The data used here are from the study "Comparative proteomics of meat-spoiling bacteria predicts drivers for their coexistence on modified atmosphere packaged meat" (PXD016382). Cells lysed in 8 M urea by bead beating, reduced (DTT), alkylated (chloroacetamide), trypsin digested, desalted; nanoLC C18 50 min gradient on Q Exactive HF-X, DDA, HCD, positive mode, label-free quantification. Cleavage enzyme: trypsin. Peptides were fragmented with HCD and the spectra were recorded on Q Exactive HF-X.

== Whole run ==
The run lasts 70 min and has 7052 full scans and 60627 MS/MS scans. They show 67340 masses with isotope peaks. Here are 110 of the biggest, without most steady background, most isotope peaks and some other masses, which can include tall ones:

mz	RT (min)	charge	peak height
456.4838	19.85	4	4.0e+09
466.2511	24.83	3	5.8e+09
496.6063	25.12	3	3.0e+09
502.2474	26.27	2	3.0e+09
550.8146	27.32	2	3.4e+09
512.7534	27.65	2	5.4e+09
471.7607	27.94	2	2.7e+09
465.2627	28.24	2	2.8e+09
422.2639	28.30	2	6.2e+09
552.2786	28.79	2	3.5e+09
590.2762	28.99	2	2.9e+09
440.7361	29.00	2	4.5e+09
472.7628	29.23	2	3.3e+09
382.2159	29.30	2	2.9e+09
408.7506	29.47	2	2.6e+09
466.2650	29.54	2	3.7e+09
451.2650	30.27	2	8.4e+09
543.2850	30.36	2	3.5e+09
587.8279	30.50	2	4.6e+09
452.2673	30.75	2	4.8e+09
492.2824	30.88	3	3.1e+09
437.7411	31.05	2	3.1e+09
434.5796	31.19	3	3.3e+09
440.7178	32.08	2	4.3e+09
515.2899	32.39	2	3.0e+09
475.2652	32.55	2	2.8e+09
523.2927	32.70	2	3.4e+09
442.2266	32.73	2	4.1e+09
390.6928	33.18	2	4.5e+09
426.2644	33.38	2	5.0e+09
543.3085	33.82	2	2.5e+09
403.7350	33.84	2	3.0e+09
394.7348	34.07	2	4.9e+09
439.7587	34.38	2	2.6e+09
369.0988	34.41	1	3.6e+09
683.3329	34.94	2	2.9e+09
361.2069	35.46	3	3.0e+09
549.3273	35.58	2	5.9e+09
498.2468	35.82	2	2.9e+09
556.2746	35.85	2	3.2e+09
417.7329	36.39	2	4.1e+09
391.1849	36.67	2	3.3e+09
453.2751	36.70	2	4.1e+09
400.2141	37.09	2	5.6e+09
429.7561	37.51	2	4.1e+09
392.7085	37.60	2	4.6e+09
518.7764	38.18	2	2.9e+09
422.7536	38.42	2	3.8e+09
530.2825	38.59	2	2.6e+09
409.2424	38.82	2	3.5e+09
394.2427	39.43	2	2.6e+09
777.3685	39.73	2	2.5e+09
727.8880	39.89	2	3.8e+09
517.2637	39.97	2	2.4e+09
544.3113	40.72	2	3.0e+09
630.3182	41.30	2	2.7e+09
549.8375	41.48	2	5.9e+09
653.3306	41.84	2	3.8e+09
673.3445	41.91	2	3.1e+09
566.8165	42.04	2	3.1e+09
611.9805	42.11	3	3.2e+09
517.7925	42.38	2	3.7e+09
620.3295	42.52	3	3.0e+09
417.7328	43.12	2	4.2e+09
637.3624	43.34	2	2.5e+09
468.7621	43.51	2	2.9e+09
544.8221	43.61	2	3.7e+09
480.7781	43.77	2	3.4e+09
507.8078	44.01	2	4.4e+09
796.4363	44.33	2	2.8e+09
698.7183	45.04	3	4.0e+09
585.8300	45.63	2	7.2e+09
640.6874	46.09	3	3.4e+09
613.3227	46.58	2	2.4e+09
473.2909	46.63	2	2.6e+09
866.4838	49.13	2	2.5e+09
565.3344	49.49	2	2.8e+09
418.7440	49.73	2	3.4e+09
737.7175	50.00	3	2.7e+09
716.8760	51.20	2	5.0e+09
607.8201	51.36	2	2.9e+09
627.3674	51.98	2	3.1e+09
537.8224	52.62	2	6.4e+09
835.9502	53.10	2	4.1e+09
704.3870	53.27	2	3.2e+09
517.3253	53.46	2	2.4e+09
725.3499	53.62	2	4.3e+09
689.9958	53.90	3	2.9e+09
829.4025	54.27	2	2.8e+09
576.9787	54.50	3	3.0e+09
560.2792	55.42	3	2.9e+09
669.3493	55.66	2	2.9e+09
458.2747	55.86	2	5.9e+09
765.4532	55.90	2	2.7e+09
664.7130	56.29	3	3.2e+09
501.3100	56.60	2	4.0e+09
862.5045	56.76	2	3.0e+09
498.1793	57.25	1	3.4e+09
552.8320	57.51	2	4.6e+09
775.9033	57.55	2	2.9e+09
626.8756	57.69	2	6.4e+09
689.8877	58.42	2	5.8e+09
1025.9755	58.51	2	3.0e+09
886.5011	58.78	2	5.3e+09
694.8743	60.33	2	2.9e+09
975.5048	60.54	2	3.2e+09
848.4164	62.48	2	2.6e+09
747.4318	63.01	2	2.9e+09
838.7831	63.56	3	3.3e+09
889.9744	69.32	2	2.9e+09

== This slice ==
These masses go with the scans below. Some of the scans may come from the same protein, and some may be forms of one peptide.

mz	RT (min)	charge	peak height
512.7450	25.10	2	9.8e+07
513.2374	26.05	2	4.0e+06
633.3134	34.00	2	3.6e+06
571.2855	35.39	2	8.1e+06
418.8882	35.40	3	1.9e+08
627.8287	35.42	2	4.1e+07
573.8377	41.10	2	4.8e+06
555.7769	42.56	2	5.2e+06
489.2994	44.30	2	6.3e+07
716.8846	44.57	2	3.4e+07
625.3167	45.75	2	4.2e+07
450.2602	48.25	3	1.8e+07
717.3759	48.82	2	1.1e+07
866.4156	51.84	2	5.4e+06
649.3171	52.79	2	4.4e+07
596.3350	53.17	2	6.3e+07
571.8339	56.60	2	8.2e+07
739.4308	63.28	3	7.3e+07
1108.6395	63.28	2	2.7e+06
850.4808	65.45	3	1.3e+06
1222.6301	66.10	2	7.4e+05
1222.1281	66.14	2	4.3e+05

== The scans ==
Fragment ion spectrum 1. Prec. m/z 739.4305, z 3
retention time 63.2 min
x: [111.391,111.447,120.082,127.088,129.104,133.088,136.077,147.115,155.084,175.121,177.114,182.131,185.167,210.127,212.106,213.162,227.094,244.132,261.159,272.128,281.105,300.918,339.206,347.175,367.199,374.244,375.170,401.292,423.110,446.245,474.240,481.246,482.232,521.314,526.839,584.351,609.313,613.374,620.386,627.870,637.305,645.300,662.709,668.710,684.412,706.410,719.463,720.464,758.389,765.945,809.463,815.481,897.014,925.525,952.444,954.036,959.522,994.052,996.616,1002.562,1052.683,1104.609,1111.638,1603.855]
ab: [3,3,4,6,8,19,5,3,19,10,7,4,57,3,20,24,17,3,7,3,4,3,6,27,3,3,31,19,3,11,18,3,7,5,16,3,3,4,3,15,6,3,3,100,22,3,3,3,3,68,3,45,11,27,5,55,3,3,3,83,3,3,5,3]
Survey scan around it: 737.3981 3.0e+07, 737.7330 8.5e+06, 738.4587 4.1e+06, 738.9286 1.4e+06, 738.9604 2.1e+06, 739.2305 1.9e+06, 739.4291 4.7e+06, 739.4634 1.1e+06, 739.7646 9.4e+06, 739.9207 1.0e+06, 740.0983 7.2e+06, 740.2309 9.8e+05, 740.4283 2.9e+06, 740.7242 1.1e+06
Peak identities: 668.710 [y18³⁺] | 1002.562 [y18²⁺] | 765.945 [y13²⁺] | 185.167 [a2] | 954.036 [y17²⁺] | 815.481 [y14²⁺] | 375.170 [int(PGGY)] | 925.525 [y16²⁺] | 213.162 [b2] | 684.412 [y12²⁺] | 212.106 [int(PGG)] | 401.292 [y3] | 155.084 [int(PG)] | 474.240 [int(PGGYV)] | 526.839 [y9²⁺] | 627.870 [y11²⁺] | 897.014 [y15²⁺] | 175.121 [y1] | 637.305 [int(PGGYVY)] | 127.088 [int(PG-CO)] | 136.077 [imm. Y] | 613.374 [y5] | 994.052 [y18-NH3²⁺] | 706.410 [y19³⁺] | 584.351 [y10²⁺]
Putative IDs:
* VLPGGYVYLSDLLGRPDILR	99%
Protein: Pur operon repressor (purR, A0AB35G263)

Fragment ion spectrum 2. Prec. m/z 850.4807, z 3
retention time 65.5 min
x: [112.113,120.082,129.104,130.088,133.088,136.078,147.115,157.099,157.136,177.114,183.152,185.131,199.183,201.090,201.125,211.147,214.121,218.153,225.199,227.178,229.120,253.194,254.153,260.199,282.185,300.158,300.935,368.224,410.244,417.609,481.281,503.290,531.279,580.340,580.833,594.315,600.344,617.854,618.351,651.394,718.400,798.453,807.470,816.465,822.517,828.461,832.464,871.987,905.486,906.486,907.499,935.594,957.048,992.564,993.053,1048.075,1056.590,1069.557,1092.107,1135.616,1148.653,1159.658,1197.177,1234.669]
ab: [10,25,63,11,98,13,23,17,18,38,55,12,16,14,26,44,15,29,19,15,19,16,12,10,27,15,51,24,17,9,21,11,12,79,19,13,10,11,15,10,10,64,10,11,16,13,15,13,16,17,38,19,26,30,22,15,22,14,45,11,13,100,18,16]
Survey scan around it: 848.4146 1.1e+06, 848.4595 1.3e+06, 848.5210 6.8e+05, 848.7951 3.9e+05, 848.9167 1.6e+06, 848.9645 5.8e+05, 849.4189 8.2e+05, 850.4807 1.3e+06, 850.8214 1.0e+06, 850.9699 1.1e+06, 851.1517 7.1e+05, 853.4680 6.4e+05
Peak identities: 1159.658 [y10] | 580.340 [y10²⁺] | 798.453 [y7-H2O] | 129.104 [a2] | 1092.107 [y20²⁺] | 907.499 [y16²⁺] | 992.564 [y18²⁺] | 218.153 [y2] | 282.185 [int(PLA)] | 201.125 [y2-NH3] | 957.048 [y17²⁺] | 120.082 [imm. F] | 147.115 [y1] | 1056.590 [y19²⁺] | 481.281 [int(PLAQA)] | 1197.177 [y22²⁺] | 157.099 [b2] | 410.244 [int(PLAQ)] | 1048.075 [y19-NH3²⁺] | 300.158 [int(VAE)] | 871.987 [y15²⁺] | 1148.653 [y21²⁺] | 254.153 [b3] | 130.088 [y1-NH3] | 816.465 [y7]
Putative IDs:
* GVPLAQAVAEQLNVPFVIVRDDAK	90%
Protein: Pur operon repressor (purR, A0AB35G263)

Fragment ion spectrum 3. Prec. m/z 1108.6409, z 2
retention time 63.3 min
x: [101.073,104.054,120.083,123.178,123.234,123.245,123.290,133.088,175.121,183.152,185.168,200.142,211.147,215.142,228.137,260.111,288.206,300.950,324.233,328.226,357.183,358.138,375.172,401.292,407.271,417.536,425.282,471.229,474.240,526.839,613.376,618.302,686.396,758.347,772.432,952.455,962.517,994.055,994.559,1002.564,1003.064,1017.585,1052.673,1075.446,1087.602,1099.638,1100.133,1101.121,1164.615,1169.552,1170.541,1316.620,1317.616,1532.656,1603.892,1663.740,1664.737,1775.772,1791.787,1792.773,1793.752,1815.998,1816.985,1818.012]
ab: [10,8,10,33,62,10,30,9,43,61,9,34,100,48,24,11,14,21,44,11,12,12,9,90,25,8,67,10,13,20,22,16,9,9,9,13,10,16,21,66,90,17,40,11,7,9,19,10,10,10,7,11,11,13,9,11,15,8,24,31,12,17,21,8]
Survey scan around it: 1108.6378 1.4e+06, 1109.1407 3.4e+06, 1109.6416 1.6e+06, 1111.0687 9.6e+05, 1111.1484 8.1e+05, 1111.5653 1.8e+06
Same neutral mass as scan 1, at another charge and at about the same time. The peaks in common include that scan's y1, y3, y5 and y18²⁺.
Peak identities: 1003.064 [y18²⁺ M+1] | 401.292 [y3] | 1002.564 [y18²⁺] | 175.121 [y1] | 1052.673 [y9] | 613.376 [y5] | 994.559 [y18-NH3²⁺ M+1] | 1100.133 [parent-NH3²⁺] | 1815.998 [b17] | 994.055 [y18-NH3²⁺] | 288.206 [y2] | 474.240 [int(PGGYV)] | 1164.615 [b11] | 1099.638 [parent-H2O²⁺] | 686.396 [b7] | 375.172 [int(PGGY)] | 185.168 [a2] | 1603.892 [b15]
Putative IDs:
* VLPGGYVYLSDLLGRPDILR	90%
Protein: Pur operon repressor (purR, A0AB35G263)

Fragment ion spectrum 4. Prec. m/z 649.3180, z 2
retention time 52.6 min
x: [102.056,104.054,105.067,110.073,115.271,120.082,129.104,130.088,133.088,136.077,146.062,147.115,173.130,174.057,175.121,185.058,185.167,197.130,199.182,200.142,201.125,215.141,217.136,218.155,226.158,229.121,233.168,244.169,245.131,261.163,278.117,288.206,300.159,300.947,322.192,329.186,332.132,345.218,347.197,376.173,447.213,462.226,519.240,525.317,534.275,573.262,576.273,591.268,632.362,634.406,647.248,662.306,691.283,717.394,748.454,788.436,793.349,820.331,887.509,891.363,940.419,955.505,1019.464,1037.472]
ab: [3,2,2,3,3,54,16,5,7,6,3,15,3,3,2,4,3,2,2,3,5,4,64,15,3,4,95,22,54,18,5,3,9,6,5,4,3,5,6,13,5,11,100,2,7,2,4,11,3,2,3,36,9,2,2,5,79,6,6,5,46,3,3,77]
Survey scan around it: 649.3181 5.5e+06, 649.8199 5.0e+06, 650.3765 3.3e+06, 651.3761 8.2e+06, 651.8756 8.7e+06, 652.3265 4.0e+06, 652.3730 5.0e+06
Peak identities: 519.240 [y9²⁺] | 233.168 [a2] | 793.349 [y7] | 1037.472 [y9] | 217.136 [int(PF-CO)] | 245.131 [int(PF)] | 120.082 [imm. F] | 940.419 [y8] | 662.306 [y6] | 261.163 [b2] | 129.104 [y1-H2O] | 147.115 [y1] | 218.155 [y2] | 376.173 [int(PFM)] | 591.268 [y5] | 462.226 [y4] | 691.283 [int(PFMAED)] | 347.197 [y3] | 130.088 [y1-NH3] | 201.125 [y2-NH3] | 447.213 [int(PFMA)] | 329.186 [y3-H2O] | 1019.464 [y9-H2O] | 332.132 [int(MAE)] | 200.142 [y2-H2O] | 102.056 [imm. E] | 573.262 [y5-H2O] | 104.054 [imm. M]
Putative IDs:
* FIPFMAEDEAK	99%
Protein: Pur operon repressor (purR, A0AB35G263)

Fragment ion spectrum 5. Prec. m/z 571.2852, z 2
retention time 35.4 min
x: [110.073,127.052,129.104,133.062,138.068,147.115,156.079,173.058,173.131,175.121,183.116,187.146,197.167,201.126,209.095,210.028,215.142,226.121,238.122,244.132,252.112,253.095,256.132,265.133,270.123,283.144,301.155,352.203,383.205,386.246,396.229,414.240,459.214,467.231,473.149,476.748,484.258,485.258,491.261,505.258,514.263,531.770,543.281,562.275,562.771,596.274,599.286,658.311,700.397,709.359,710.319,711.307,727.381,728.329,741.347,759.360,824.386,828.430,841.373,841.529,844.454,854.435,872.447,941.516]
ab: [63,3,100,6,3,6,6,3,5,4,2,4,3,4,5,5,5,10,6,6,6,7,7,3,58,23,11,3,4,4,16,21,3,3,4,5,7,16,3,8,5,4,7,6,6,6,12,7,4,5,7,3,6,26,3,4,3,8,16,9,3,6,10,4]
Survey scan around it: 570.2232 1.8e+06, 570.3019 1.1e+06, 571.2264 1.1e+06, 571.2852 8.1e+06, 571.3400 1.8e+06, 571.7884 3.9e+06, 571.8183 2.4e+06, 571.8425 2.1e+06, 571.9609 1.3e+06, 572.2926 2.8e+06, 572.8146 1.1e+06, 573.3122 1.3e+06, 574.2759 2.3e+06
Peak identities: 110.073 [imm. H] | 270.123 [y2] | 728.329 [y6] | 283.144 [b3-H2O] | 414.240 [b4] | 485.258 [y8²⁺] | 396.229 [b4-H2O] | 599.286 [y5] | 301.155 [b3] | 872.447 [b8] | 505.258 [b9²⁺] | 484.258 [y4] | 543.281 [b5] | 253.095 [y2-NH3] | 710.319 [y6-H2O] | 658.311 [b6] | 252.112 [y2-H2O] | 854.435 [b8-H2O] | 562.771 [parent-NH3²⁺] | 244.132 [int(DK)] | 133.062 [y1] | 562.275 [parent-H2O²⁺] | 215.142 [int(TI)] | 476.748 [y8-NH3²⁺] | 187.146 [int(TI-CO)] | 759.360 [b7] | 386.246 [a4] | 383.205 [y3] | 173.058 [b2] | 711.307 [y6-NH3] | 844.454 [a8] | 741.347 [b7-H2O] | 467.231 [y4-NH3] | 459.214 [int(LEDT)] | 824.386 [y7-NH3] | 352.203 [int(TIH)]
Putative IDs:
* GDKLEDTIHN	99%
Protein: Uncharacterized protein (C122C_1181, A0ABM9UZN1)

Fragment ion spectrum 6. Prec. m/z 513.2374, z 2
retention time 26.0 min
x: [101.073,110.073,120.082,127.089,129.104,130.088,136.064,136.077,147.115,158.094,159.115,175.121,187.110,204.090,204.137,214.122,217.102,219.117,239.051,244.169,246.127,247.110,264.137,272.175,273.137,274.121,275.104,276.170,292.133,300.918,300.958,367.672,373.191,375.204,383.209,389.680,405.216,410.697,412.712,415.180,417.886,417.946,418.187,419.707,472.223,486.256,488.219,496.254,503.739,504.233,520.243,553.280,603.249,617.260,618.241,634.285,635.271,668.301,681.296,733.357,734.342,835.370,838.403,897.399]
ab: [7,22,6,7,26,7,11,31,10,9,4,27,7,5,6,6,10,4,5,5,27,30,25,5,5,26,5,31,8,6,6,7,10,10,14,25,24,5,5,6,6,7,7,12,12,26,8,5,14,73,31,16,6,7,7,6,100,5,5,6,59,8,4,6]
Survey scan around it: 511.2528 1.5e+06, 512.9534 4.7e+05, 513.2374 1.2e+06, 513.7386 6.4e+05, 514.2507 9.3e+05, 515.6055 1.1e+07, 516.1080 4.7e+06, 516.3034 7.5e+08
Peak identities: 635.271 [y5] | 504.233 [parent-H2O²⁺] | 734.342 [y6] | 276.170 [y2] | 136.077 [imm. Y] | 520.243 [y4] | 175.121 [y1] | 274.121 [b2-H2O] | 264.137 [a2] | 405.216 [y3] | 373.191 [b3-H2O] | 158.094 [y1-NH3] | 488.219 [b4-H2O] | 292.133 [b2] | 617.260 [y5-H2O] | 367.672 [y6²⁺] | 618.241 [y5-NH3] | 101.073 [a1] | 897.399 [y7] | 603.249 [b5-H2O] | 275.104 [b2-NH3]
Putative IDs:
* QYVN[+0.9840]DETR	99%
Protein: Pur operon repressor (purR, A0AB35G263)

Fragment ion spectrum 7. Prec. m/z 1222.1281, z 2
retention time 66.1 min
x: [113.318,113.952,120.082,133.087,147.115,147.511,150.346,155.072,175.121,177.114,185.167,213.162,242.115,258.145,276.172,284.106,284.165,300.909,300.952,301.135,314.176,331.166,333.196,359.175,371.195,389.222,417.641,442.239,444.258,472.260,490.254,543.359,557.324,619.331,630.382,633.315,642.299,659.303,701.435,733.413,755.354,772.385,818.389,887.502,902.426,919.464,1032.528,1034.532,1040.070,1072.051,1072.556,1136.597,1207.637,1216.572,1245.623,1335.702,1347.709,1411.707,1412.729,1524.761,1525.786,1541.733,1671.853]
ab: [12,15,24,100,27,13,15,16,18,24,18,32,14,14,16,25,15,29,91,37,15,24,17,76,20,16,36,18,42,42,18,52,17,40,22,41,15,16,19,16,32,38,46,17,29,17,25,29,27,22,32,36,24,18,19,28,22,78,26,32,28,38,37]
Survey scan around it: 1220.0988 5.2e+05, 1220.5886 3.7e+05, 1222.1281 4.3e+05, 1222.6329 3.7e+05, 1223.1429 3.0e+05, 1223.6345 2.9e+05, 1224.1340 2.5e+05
Peak identities: 1411.707 [y14] | 359.175 [int(NPF)] | 543.359 [y5] | 472.260 [int(PFNI)] | 619.331 [int(PFNIF)] | 772.385 [b6] | 301.135 [b2] | 1671.853 [y16] | 1136.597 [y11] | 755.354 [b6-NH3] | 1524.761 [y15] | 1072.556 [y20²⁺ M+1] | 902.426 [b7-NH3] | 147.115 [y1] | 1032.528 [b8] | 284.106 [b2-NH3] | 120.082 [imm. F] | 1207.637 [y12] | 1347.709 [y14-CH4SO] | 1072.051 [y20²⁺] | 630.382 [y6] | 371.195 [int(SPSV)] | 701.435 [y7] | 919.464 [b7] | 659.303 [b5] | 284.165 [int(PSV)]
Putative IDs:
* WNPFNIFIGM[+15.9949]ASYGQASPSVIK	90%
Protein: ABC transporter permease subunit (KII88_05015, A0AB35FZB8)

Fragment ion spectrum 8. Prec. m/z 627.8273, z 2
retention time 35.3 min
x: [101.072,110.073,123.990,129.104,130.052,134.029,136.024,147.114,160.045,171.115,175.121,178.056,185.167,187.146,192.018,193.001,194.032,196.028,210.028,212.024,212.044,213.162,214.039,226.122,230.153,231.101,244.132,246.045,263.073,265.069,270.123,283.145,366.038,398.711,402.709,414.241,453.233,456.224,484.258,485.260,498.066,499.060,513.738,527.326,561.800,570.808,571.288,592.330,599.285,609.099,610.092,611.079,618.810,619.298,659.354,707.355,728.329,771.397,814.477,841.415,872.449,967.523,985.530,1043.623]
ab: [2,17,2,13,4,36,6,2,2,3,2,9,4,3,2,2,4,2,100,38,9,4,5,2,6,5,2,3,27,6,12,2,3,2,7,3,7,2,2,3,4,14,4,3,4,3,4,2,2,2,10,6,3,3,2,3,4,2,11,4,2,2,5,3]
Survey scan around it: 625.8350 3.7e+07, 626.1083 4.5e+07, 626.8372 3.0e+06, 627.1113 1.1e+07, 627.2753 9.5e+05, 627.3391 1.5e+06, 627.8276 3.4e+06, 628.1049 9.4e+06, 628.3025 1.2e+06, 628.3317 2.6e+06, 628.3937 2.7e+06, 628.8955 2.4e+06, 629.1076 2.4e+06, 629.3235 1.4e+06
Compared with scan 5, this peptide measures about 113.08 Da heavier. The two peak together, so the shorter may have broken off the longer in the ion source. Recurring here: scan 5's y2, y4, y5, y6 and y8²⁺. Shifted by that mass: scan 5's b3 to 414.241 (b4 here), b4 to 527.326 (b5 here), b6 to 771.397 (b7 here), b7 to 872.449 (b8 here), b8 to 985.530 (b9 here).
Peak identities: 110.073 [imm. H] | 270.123 [y2] | 985.530 [b9] | 841.415 [y7] | 728.329 [y6] | 571.288 [y10²⁺] | 561.800 [b10²⁺] | 527.326 [b5] | 414.241 [b4] | 485.260 [y8²⁺] | 171.115 [b2] | 872.449 [b8] | 967.523 [b9-H2O] | 771.397 [b7] | 484.258 [y4] | 599.285 [y5]
Putative IDs:
* LGDKLEDTIHN	99%
Protein: Uncharacterized protein (C122C_1181, A0ABM9UZN1)

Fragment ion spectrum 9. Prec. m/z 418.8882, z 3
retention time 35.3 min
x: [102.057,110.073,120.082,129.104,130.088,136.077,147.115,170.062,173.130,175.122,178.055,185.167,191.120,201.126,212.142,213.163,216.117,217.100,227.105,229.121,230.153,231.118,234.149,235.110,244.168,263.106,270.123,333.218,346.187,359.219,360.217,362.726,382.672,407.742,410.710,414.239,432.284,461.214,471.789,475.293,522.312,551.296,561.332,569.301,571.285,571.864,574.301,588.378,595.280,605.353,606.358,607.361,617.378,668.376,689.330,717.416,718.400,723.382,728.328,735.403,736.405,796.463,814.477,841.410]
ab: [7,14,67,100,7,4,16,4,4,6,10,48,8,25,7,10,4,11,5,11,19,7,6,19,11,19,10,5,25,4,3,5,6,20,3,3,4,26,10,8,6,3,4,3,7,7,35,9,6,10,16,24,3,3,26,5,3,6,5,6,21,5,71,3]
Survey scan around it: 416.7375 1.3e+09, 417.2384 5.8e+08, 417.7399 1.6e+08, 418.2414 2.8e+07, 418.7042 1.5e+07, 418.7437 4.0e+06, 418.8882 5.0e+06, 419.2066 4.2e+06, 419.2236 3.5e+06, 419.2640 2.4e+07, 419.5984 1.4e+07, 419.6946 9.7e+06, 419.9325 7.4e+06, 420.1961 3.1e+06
Same neutral mass as scan 8, at another charge and at about the same time. Shared peaks include that scan's b4, y2, y6, y7 and y10²⁺.
Peak identities: 110.073 [imm. H] | 270.123 [y2] | 102.057 [imm. E] | 571.285 [y10²⁺] | 728.328 [y6] | 414.239 [b4] | 841.410 [y7]
Putative IDs:
* LGDKLEDTIHN	90%
Protein: Uncharacterized protein (C122C_1181, A0ABM9UZN1)
Likely also present: FDIDGNR (2+), giving 175.122 [y1] | 263.106 [b2] | 346.187 [y3] | 461.214 [y4] | 574.301 [y5] | 689.330 [y6]

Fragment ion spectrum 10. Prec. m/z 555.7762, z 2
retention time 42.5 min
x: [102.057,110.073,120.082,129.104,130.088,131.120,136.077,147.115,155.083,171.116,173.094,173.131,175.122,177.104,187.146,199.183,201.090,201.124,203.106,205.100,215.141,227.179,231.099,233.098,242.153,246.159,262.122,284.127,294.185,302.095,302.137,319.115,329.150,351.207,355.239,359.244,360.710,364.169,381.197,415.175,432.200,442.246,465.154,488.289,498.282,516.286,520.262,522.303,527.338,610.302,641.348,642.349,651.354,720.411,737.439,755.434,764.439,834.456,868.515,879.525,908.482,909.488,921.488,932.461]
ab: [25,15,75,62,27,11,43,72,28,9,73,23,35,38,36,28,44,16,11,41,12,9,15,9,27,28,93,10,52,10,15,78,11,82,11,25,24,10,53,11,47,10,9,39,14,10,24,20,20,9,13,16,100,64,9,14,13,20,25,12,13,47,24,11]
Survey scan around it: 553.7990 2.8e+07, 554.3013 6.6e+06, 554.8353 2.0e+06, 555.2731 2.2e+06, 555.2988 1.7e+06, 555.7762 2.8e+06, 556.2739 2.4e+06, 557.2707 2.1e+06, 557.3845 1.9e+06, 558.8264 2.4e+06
Peak identities: nothing assigned
Putative IDs: no confident match

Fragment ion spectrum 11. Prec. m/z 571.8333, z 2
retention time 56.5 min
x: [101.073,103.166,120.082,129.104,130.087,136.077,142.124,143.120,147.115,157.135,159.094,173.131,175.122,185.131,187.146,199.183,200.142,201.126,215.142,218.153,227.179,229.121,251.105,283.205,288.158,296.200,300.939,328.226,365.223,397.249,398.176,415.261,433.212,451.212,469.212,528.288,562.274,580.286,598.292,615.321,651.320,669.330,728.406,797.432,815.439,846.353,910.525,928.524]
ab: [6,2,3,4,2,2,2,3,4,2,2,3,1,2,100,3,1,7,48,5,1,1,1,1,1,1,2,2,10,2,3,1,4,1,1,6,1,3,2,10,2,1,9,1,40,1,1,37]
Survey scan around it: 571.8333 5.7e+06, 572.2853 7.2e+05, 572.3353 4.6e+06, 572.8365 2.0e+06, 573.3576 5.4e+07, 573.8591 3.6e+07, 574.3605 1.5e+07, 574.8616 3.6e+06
Peak identities: 187.146 [a2] | 215.142 [b2] | 815.439 [y7] | 928.524 [y8] | 615.321 [y5] | 365.223 [y3] | 728.406 [y6] | 201.126 [y2-NH3] | 528.288 [y4] | 218.153 [y2] | 147.115 [y1] | 129.104 [y1-H2O] | 120.082 [imm. F] | 199.183 [int(LI-CO)] | 398.176 [int(SYF)] | 328.226 [b3] | 397.249 [b4-H2O] | 136.077 [imm. Y] | 598.292 [y5-NH3] | 130.087 [y1-NH3] | 251.105 [int(SY)] | 797.432 [y7-H2O] | 469.212 [int(SYFA)] | 288.158 [int(SLS)] | 227.179 [int(LI)] | 200.142 [y2-H2O] | 415.261 [b4]
Putative IDs:
* TLISLSYFAK	99%
Protein: Pur operon repressor (purR, A0AB35G263)

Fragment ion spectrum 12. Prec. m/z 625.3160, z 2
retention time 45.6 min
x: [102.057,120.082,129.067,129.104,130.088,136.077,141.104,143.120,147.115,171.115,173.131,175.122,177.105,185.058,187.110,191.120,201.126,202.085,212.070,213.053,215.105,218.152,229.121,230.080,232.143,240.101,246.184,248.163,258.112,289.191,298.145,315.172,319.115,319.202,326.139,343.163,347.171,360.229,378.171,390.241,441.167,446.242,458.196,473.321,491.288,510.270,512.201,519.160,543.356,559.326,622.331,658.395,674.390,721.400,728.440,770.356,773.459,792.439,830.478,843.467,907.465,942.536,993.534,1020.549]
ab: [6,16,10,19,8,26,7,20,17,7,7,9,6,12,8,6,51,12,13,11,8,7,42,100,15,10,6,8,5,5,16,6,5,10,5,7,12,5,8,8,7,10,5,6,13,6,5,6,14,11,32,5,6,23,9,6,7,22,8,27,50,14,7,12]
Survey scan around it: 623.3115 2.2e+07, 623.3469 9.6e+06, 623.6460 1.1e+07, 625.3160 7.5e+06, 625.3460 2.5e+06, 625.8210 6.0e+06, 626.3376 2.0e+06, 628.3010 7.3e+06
Peak identities: 230.080 [b2] | 201.126 [int(ID-CO)] | 907.465 [y9] | 229.121 [int(ID)] | 622.331 [y6] | 721.400 [y7] | 792.439 [y8] | 143.120 [int(AV-CO)] | 129.104 [y1-H2O] | 147.115 [y1] | 491.288 [y5] | 212.070 [b2-H2O] | 1020.549 [y10] | 202.085 [a2] | 213.053 [b2-NH3] | 319.202 [y3] | 390.241 [y4] | 130.088 [y1-NH3] | 248.163 [y2] | 171.115 [int(AV)] | 343.163 [b3] | 441.167 [b4-NH3] | 315.172 [a3] | 458.196 [b4] | 326.139 [b3-NH3] | 512.201 [b5-NH3]
Putative IDs:
* DNIDAVMTAATK	99%
Protein: Pur operon repressor (purR, A0AB35G263)

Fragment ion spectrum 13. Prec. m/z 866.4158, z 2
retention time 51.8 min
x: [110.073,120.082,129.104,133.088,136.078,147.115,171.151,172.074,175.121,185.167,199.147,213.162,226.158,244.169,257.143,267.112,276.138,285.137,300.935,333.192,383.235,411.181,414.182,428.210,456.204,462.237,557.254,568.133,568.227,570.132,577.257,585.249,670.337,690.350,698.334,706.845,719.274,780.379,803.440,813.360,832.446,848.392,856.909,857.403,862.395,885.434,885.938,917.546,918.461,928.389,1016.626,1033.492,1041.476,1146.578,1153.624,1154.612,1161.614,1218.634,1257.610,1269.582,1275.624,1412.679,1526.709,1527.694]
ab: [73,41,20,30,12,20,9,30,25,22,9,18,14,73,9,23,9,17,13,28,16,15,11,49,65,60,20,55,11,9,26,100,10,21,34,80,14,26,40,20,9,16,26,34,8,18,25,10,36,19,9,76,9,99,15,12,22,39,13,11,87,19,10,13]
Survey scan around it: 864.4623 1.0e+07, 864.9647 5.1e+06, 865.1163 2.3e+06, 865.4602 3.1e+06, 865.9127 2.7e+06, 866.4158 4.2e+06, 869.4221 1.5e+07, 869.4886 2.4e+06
Peak identities: nothing assigned
Putative IDs: no confident match

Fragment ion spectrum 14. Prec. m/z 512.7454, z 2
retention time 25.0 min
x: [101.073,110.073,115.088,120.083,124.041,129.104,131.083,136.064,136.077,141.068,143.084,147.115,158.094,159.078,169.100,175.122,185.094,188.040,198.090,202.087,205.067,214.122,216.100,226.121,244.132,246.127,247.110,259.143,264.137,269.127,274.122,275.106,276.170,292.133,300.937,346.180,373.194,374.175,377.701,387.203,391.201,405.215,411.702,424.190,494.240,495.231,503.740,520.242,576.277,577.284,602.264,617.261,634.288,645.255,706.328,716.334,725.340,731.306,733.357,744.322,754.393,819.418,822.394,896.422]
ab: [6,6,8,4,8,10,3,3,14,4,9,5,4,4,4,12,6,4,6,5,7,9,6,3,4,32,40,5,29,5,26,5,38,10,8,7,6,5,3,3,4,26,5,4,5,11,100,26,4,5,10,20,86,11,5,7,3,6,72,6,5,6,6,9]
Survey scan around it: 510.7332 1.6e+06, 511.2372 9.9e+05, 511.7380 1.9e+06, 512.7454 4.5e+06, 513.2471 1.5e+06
Relative to scan 6, the neutral mass is about 0.98 Da lighter. Shared peaks include that scan's b2, y1, y2, y3 and y4. Moved by the same mass: that scan's y5 to 634.288, y6 to 733.357, y7 to 896.422.
Peak identities: 503.740 [parent-H2O²⁺] | 634.288 [y5] | 733.357 [y6] | 276.170 [y2] | 264.137 [a2] | 405.215 [y3] | 274.122 [b2-H2O] | 520.242 [y4] | 617.261 [y5-NH3] | 136.077 [imm. Y] | 175.122 [y1] | 292.133 [b2] | 602.264 [b5-H2O] | 896.422 [y7] | 214.122 [int(VN)] | 716.334 [y6-NH3] | 101.073 [a1] | 373.194 [b3-H2O] | 731.306 [b6-H2O] | 275.106 [b2-NH3] | 374.175 [b3-NH3] | 259.143 [y2-NH3] | 158.094 [y1-NH3] | 391.201 [b3] | 387.203 [y3-H2O]
Putative IDs:
* QYVNDETR	99%
Protein: Pur operon repressor (purR, A0AB35G263)

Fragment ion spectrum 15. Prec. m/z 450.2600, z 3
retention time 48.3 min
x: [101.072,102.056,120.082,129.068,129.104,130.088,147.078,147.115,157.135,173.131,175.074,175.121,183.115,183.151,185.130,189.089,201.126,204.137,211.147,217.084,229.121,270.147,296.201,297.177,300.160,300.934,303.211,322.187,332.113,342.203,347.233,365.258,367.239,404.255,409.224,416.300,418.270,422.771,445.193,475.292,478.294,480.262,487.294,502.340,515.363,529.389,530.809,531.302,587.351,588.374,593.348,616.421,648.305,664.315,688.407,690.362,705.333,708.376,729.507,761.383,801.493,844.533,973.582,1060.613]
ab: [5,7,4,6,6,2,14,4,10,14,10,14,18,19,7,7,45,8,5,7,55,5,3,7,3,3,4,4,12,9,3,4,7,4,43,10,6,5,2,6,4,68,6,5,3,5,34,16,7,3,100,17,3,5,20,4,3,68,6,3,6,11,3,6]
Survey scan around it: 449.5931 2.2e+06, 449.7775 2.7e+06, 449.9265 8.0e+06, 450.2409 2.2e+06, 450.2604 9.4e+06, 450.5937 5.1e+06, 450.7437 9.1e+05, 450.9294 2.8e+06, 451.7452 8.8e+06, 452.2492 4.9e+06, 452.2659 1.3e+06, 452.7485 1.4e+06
Peak identities: 530.809 [y9²⁺] | 616.421 [y5] | 175.121 [y1] | 147.078 [a2] | 332.113 [int(SED)] | 844.533 [y7] | 175.074 [b2] | 416.300 [y3] | 102.056 [imm. E] | 587.351 [y10²⁺] | 729.507 [y6] | 1060.613 [y9] | 487.294 [y8²⁺] | 270.147 [b3-H2O] | 422.771 [y7²⁺] | 529.389 [y4] | 365.258 [y6²⁺] | 973.582 [y8]
Putative IDs:
* SSISEDLSILKR isolated at M+1	99%
Protein: Pur operon repressor (purR, A0AB35G263)

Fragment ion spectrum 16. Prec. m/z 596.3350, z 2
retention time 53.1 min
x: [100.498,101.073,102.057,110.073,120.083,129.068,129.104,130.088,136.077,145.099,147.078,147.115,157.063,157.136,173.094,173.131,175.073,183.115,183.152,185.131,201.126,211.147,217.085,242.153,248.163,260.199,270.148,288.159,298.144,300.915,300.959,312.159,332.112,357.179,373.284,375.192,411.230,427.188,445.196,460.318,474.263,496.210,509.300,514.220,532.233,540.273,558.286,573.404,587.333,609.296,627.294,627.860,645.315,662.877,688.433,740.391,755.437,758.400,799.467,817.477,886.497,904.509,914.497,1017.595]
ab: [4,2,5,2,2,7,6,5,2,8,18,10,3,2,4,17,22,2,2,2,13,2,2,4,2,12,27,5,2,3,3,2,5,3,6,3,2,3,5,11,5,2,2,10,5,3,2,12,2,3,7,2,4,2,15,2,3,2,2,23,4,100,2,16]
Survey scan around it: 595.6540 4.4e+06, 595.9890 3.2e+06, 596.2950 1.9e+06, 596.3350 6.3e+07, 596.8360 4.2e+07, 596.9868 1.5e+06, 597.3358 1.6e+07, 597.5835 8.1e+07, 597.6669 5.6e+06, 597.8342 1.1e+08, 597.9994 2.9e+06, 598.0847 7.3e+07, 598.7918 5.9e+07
Peak identities: 904.509 [y8] | 270.148 [b3-H2O] | 817.477 [y7] | 175.073 [b2] | 147.078 [a2] | 173.131 [int(SI-CO)] | 1017.595 [y9] | 688.433 [y6] | 201.126 [int(SI)] | 573.404 [y5] | 260.199 [y2] | 460.318 [y4] | 147.115 [y1] | 373.284 [y3] | 129.104 [y1-H2O] | 445.196 [int(ISED)] | 288.159 [b3] | 102.057 [imm. E] | 332.112 [int(SED)] | 130.088 [y1-NH3] | 886.497 [y8-H2O] | 157.063 [b2-H2O] | 375.192 [b4] | 357.179 [b4-H2O] | 509.300 [y9²⁺] | 217.085 [int(SE)] | 183.115 [int(SI-H2O)] | 799.467 [y7-H2O] | 587.333 [parent-H2O²⁺]
Putative IDs:
* SSISEDLSILK	99%
Protein: Pur operon repressor (purR, A0AB35G263)

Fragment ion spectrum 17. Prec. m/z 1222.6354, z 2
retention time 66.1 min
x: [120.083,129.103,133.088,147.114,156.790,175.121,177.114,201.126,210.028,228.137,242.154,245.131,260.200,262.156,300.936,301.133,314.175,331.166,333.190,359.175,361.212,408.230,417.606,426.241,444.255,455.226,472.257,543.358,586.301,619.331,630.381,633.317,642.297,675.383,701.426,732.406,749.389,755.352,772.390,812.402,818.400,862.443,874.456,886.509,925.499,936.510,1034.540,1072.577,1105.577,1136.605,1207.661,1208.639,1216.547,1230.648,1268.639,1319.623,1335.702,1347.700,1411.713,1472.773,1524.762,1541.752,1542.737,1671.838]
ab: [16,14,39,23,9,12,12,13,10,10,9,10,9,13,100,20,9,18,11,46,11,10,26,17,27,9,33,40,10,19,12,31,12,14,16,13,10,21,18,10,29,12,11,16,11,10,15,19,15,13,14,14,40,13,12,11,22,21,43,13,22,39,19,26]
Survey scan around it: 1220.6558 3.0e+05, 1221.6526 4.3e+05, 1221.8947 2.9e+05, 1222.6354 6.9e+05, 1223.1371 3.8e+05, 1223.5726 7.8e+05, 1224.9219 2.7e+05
Peak identities: 359.175 [int(NPF)] | 1411.713 [y14] | 543.358 [y5] | 472.257 [int(PFNI)] | 1671.838 [y16] | 147.114 [y1] | 1524.762 [y15] | 1347.700 [y14-CH4SO] | 755.352 [b6-NH3] | 301.133 [b2] | 619.331 [int(PFNIF)] | 772.390 [b6] | 120.083 [imm. F] | 701.426 [y7] | 886.509 [y9] | 1207.661 [y12] | 129.103 [y1-H2O] | 1136.605 [y11] | 630.381 [y6] | 260.200 [y2]
Putative IDs:
* WNPFNIFIGM[+15.9949]ASYGQASPSVIK isolated at M+1	90%
Protein: ABC transporter permease subunit (KII88_05015, A0AB35FZB8)

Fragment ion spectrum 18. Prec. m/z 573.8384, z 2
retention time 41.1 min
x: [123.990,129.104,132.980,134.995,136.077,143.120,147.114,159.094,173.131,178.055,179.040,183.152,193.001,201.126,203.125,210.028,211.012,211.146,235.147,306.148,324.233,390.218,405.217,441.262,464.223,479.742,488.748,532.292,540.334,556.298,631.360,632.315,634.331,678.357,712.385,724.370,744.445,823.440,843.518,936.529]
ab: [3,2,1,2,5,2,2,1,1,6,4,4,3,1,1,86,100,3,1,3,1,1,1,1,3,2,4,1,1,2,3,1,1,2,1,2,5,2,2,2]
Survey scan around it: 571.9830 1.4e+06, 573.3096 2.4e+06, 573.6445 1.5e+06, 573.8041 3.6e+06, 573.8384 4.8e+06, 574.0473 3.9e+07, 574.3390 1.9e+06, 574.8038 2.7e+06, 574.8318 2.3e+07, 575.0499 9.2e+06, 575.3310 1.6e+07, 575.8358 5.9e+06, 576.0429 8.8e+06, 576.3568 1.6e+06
Peak identities: 136.077 [imm. Y] | 183.152 [a2] | 211.146 [b2] | 936.529 [y9] | 129.104 [y1-H2O] | 823.440 [y8] | 147.114 [y1] | 724.370 [y7] | 201.126 [y2-NH3] | 324.233 [b3]
Putative IDs:
* PIIVTAGNYAK	60%
* another sequence or form	40%
Protein: Pur operon repressor (purR, A0AB35G263), if the peptide is right

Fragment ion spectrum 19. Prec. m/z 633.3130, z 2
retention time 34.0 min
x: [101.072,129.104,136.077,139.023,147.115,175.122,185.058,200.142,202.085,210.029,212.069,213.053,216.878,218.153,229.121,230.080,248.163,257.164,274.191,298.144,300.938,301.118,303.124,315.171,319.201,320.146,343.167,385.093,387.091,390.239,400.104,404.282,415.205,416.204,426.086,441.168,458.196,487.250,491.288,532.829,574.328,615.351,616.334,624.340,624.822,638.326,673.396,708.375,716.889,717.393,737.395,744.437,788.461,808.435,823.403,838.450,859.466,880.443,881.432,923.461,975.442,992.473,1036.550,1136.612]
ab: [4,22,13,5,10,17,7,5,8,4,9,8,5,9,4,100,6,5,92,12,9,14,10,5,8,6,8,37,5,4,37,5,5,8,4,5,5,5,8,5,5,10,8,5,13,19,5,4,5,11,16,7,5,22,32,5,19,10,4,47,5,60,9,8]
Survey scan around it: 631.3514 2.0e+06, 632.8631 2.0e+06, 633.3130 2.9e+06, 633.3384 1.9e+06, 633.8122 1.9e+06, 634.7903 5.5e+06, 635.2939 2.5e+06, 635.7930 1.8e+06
Against scan 12, this peptide measures about 15.99 Da heavier. Shared peaks include that scan's b2, b3, b4, y1, y2, y3, y4 and y5. Moved by the same mass: scan 12's y6 to 638.326, y7 to 737.395, y8 to 808.435, y9 to 923.461, y10 to 1036.550.
Peak identities: 230.080 [b2] | 923.461 [y9] | 129.104 [y1-H2O] | 808.435 [y8] | 859.466 [y9-CH4SO] | 638.326 [y6] | 737.395 [y7] | 147.115 [y1] | 1036.550 [y10] | 212.069 [b2-H2O] | 491.288 [y5] | 213.053 [b2-NH3] | 319.201 [y3] | 343.167 [b3] | 202.085 [a2] | 744.437 [y8-CH4SO] | 248.163 [y2] | 458.196 [b4] | 673.396 [y7-CH4SO] | 441.168 [b4-NH3] | 315.171 [a3] | 574.328 [y6-CH4SO] | 390.239 [y4]
Putative IDs:
* DNIDAVM[+15.9949]TAATK	99%
Protein: Pur operon repressor (purR, A0AB35G263)

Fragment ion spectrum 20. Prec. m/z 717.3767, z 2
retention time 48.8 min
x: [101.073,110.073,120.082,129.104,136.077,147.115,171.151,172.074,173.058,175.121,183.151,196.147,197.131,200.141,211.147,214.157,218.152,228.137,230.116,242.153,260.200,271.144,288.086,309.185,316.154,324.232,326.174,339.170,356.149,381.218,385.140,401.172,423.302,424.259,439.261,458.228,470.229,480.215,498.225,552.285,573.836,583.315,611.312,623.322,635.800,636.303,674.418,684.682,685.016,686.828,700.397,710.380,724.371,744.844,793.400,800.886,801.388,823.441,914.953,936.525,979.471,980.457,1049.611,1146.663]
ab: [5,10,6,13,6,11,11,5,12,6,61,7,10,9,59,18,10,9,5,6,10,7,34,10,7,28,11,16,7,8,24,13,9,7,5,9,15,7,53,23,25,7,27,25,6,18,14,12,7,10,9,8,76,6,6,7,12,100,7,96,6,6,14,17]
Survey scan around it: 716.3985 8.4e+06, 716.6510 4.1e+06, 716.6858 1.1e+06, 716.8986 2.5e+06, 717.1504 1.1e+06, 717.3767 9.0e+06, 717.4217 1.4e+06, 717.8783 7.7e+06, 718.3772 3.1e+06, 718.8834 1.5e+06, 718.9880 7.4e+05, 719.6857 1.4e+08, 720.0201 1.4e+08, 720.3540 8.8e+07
Peak identities: 823.441 [y8] | 936.525 [y9] | 724.371 [y7] | 183.151 [int(PI-CO)] | 211.147 [int(PI)] | 498.225 [b5] | 288.086 [b3] | 324.232 [int(PII)] | 611.312 [b6] | 623.322 [y6] | 573.836 [y11²⁺] | 385.140 [b4] | 552.285 [y5] | 1146.663 [y11] | 470.229 [a5] | 1049.611 [y10] | 129.104 [y1-H2O] | 173.058 [b2] | 147.115 [y1] | 326.174 [int(DPI)] | 218.152 [y2] | 200.141 [y2-H2O] | 423.302 [int(PIIV)] | 710.380 [b7] | 381.218 [y3] | 583.315 [a6] | 480.215 [b5-H2O] | 136.077 [imm. Y] | 230.116 [int(TAG)] | 439.261 [int(DPII)] | 172.074 [int(GN)]
Putative IDs:
* N[+0.9840]GDPIIVTAGNYAK	98%
Protein: Pur operon repressor (purR, A0AB35G263)

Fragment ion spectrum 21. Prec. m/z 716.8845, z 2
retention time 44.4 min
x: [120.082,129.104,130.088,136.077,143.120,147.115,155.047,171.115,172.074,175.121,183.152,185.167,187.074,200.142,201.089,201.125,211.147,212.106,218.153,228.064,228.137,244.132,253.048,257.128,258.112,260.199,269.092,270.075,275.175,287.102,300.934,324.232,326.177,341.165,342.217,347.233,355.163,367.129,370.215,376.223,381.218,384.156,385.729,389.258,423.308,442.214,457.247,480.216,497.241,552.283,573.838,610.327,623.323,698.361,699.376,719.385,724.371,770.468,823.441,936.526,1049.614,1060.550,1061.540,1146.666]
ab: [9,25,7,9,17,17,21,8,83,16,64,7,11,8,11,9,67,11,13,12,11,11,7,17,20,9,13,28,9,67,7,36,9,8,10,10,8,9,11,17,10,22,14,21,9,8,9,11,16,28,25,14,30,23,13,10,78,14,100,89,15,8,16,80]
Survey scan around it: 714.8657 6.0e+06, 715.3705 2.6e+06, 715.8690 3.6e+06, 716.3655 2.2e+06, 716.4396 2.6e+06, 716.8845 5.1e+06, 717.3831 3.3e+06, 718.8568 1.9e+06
Against scan 20, this peptide measures about 0.98 Da lighter. The peaks in common include scan 20's y5, y6, y7, y8, y9, y10, y11 and y11²⁺. Shifted by that mass: scan 20's b2 to 172.074, b3 to 287.102, b4 to 384.156, b5 to 497.241, b6 to 610.327.
Peak identities: 823.441 [y8] | 936.526 [y9] | 172.074 [b2] | 1146.666 [y11] | 724.371 [y7] | 287.102 [b3] | 211.147 [int(PI)] | 183.152 [int(PI-CO)] | 324.232 [int(PII)] | 623.323 [y6] | 270.075 [b3-NH3] | 552.283 [y5] | 573.838 [y11²⁺] | 129.104 [y1-H2O] | 384.156 [b4] | 155.047 [b2-NH3] | 147.115 [y1] | 497.241 [b5] | 1049.614 [y10] | 610.327 [b6] | 269.092 [b3-H2O] | 218.153 [y2] | 480.216 [b5-NH3] | 381.218 [y3] | 136.077 [imm. Y] | 201.125 [y2-NH3] | 367.129 [b4-NH3] | 326.177 [int(DPI)] | 200.142 [y2-H2O] | 130.088 [y1-NH3]
Putative IDs:
* NGDPIIVTAGNYAK	99%
Protein: Pur operon repressor (purR, A0AB35G263)

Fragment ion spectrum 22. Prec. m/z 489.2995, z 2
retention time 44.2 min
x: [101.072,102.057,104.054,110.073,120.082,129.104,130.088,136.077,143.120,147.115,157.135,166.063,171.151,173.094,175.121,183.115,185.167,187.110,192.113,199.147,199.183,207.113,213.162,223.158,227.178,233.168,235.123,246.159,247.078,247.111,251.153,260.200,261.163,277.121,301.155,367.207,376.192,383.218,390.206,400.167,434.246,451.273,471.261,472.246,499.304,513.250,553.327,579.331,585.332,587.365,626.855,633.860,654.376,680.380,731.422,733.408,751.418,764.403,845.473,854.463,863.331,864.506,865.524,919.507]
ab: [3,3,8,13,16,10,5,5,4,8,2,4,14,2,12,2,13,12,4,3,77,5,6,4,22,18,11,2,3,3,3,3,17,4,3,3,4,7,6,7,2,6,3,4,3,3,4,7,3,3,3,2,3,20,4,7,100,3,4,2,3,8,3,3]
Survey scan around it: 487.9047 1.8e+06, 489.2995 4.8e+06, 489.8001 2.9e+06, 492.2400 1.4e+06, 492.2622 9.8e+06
Peak identities: 751.418 [y6] | 199.183 [a2] | 227.178 [b2] | 680.380 [y5] | 175.121 [y1] | 864.506 [y7] | 579.331 [y4] | 733.408 [y6-H2O] | 451.273 [y3] | 136.077 [imm. Y] | 101.072 [imm. Q] | 301.155 [int(ATQ)] | 367.207 [y6-H2O²⁺] | 434.246 [y3-NH3] | 173.094 [int(AT)]
Putative IDs:
* LIATQYLR	99%
Protein: Pur operon repressor (purR, A0AB35G263)

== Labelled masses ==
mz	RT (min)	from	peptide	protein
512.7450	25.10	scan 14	QYVNDETR	purR
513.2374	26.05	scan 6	QYVN[+0.9840]DETR	purR
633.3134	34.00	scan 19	DNIDAVM[+15.9949]TAATK	purR
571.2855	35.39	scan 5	GDKLEDTIHN	Uncharacterized protein (A0ABM9UZN1)
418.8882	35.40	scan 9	LGDKLEDTIHN	Uncharacterized protein (A0ABM9UZN1)
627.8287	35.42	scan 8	LGDKLEDTIHN	Uncharacterized protein (A0ABM9UZN1)
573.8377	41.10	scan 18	PIIVTAGNYAK (uncertain)	purR, if the peptide is right
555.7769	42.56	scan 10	unlabelled	-
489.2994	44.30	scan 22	LIATQYLR	purR
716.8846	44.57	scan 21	NGDPIIVTAGNYAK	purR
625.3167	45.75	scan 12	DNIDAVMTAATK	purR
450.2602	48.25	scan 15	SSISEDLSILKR isolated at M+1	purR
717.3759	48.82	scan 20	N[+0.9840]GDPIIVTAGNYAK	purR
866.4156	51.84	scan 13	unlabelled	-
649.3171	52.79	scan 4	FIPFMAEDEAK	purR
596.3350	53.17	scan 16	SSISEDLSILK	purR
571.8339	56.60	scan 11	TLISLSYFAK	purR
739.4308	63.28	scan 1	VLPGGYVYLSDLLGRPDILR	purR
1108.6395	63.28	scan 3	VLPGGYVYLSDLLGRPDILR	purR
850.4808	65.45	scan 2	GVPLAQAVAEQLNVPFVIVRDDAK	purR
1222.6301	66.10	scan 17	WNPFNIFIGM[+15.9949]ASYGQASPSVIK isolated at M+1	ABC transporter permease subunit (A0AB35FZB8)
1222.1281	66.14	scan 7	WNPFNIFIGM[+15.9949]ASYGQASPSVIK	ABC transporter permease subunit (A0AB35FZB8)

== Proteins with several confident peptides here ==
- Scans 1, 2, 3, 4, 6, 11, 12, 14, 15, 16, 19, 20, 21 and 22: 10 peptides of Pur operon repressor (purR, A0AB35G263). These scans cover residues 22-31, 38-49, 71-81, 89-116, 121-164 and 257-270 of its 277 residues. Scan 18 may belong here too.
- Scans 5, 8 and 9: 2 peptides of Uncharacterized protein (C122C_1181, A0ABM9UZN1). These scans cover residues 34-44 of its 44 residues.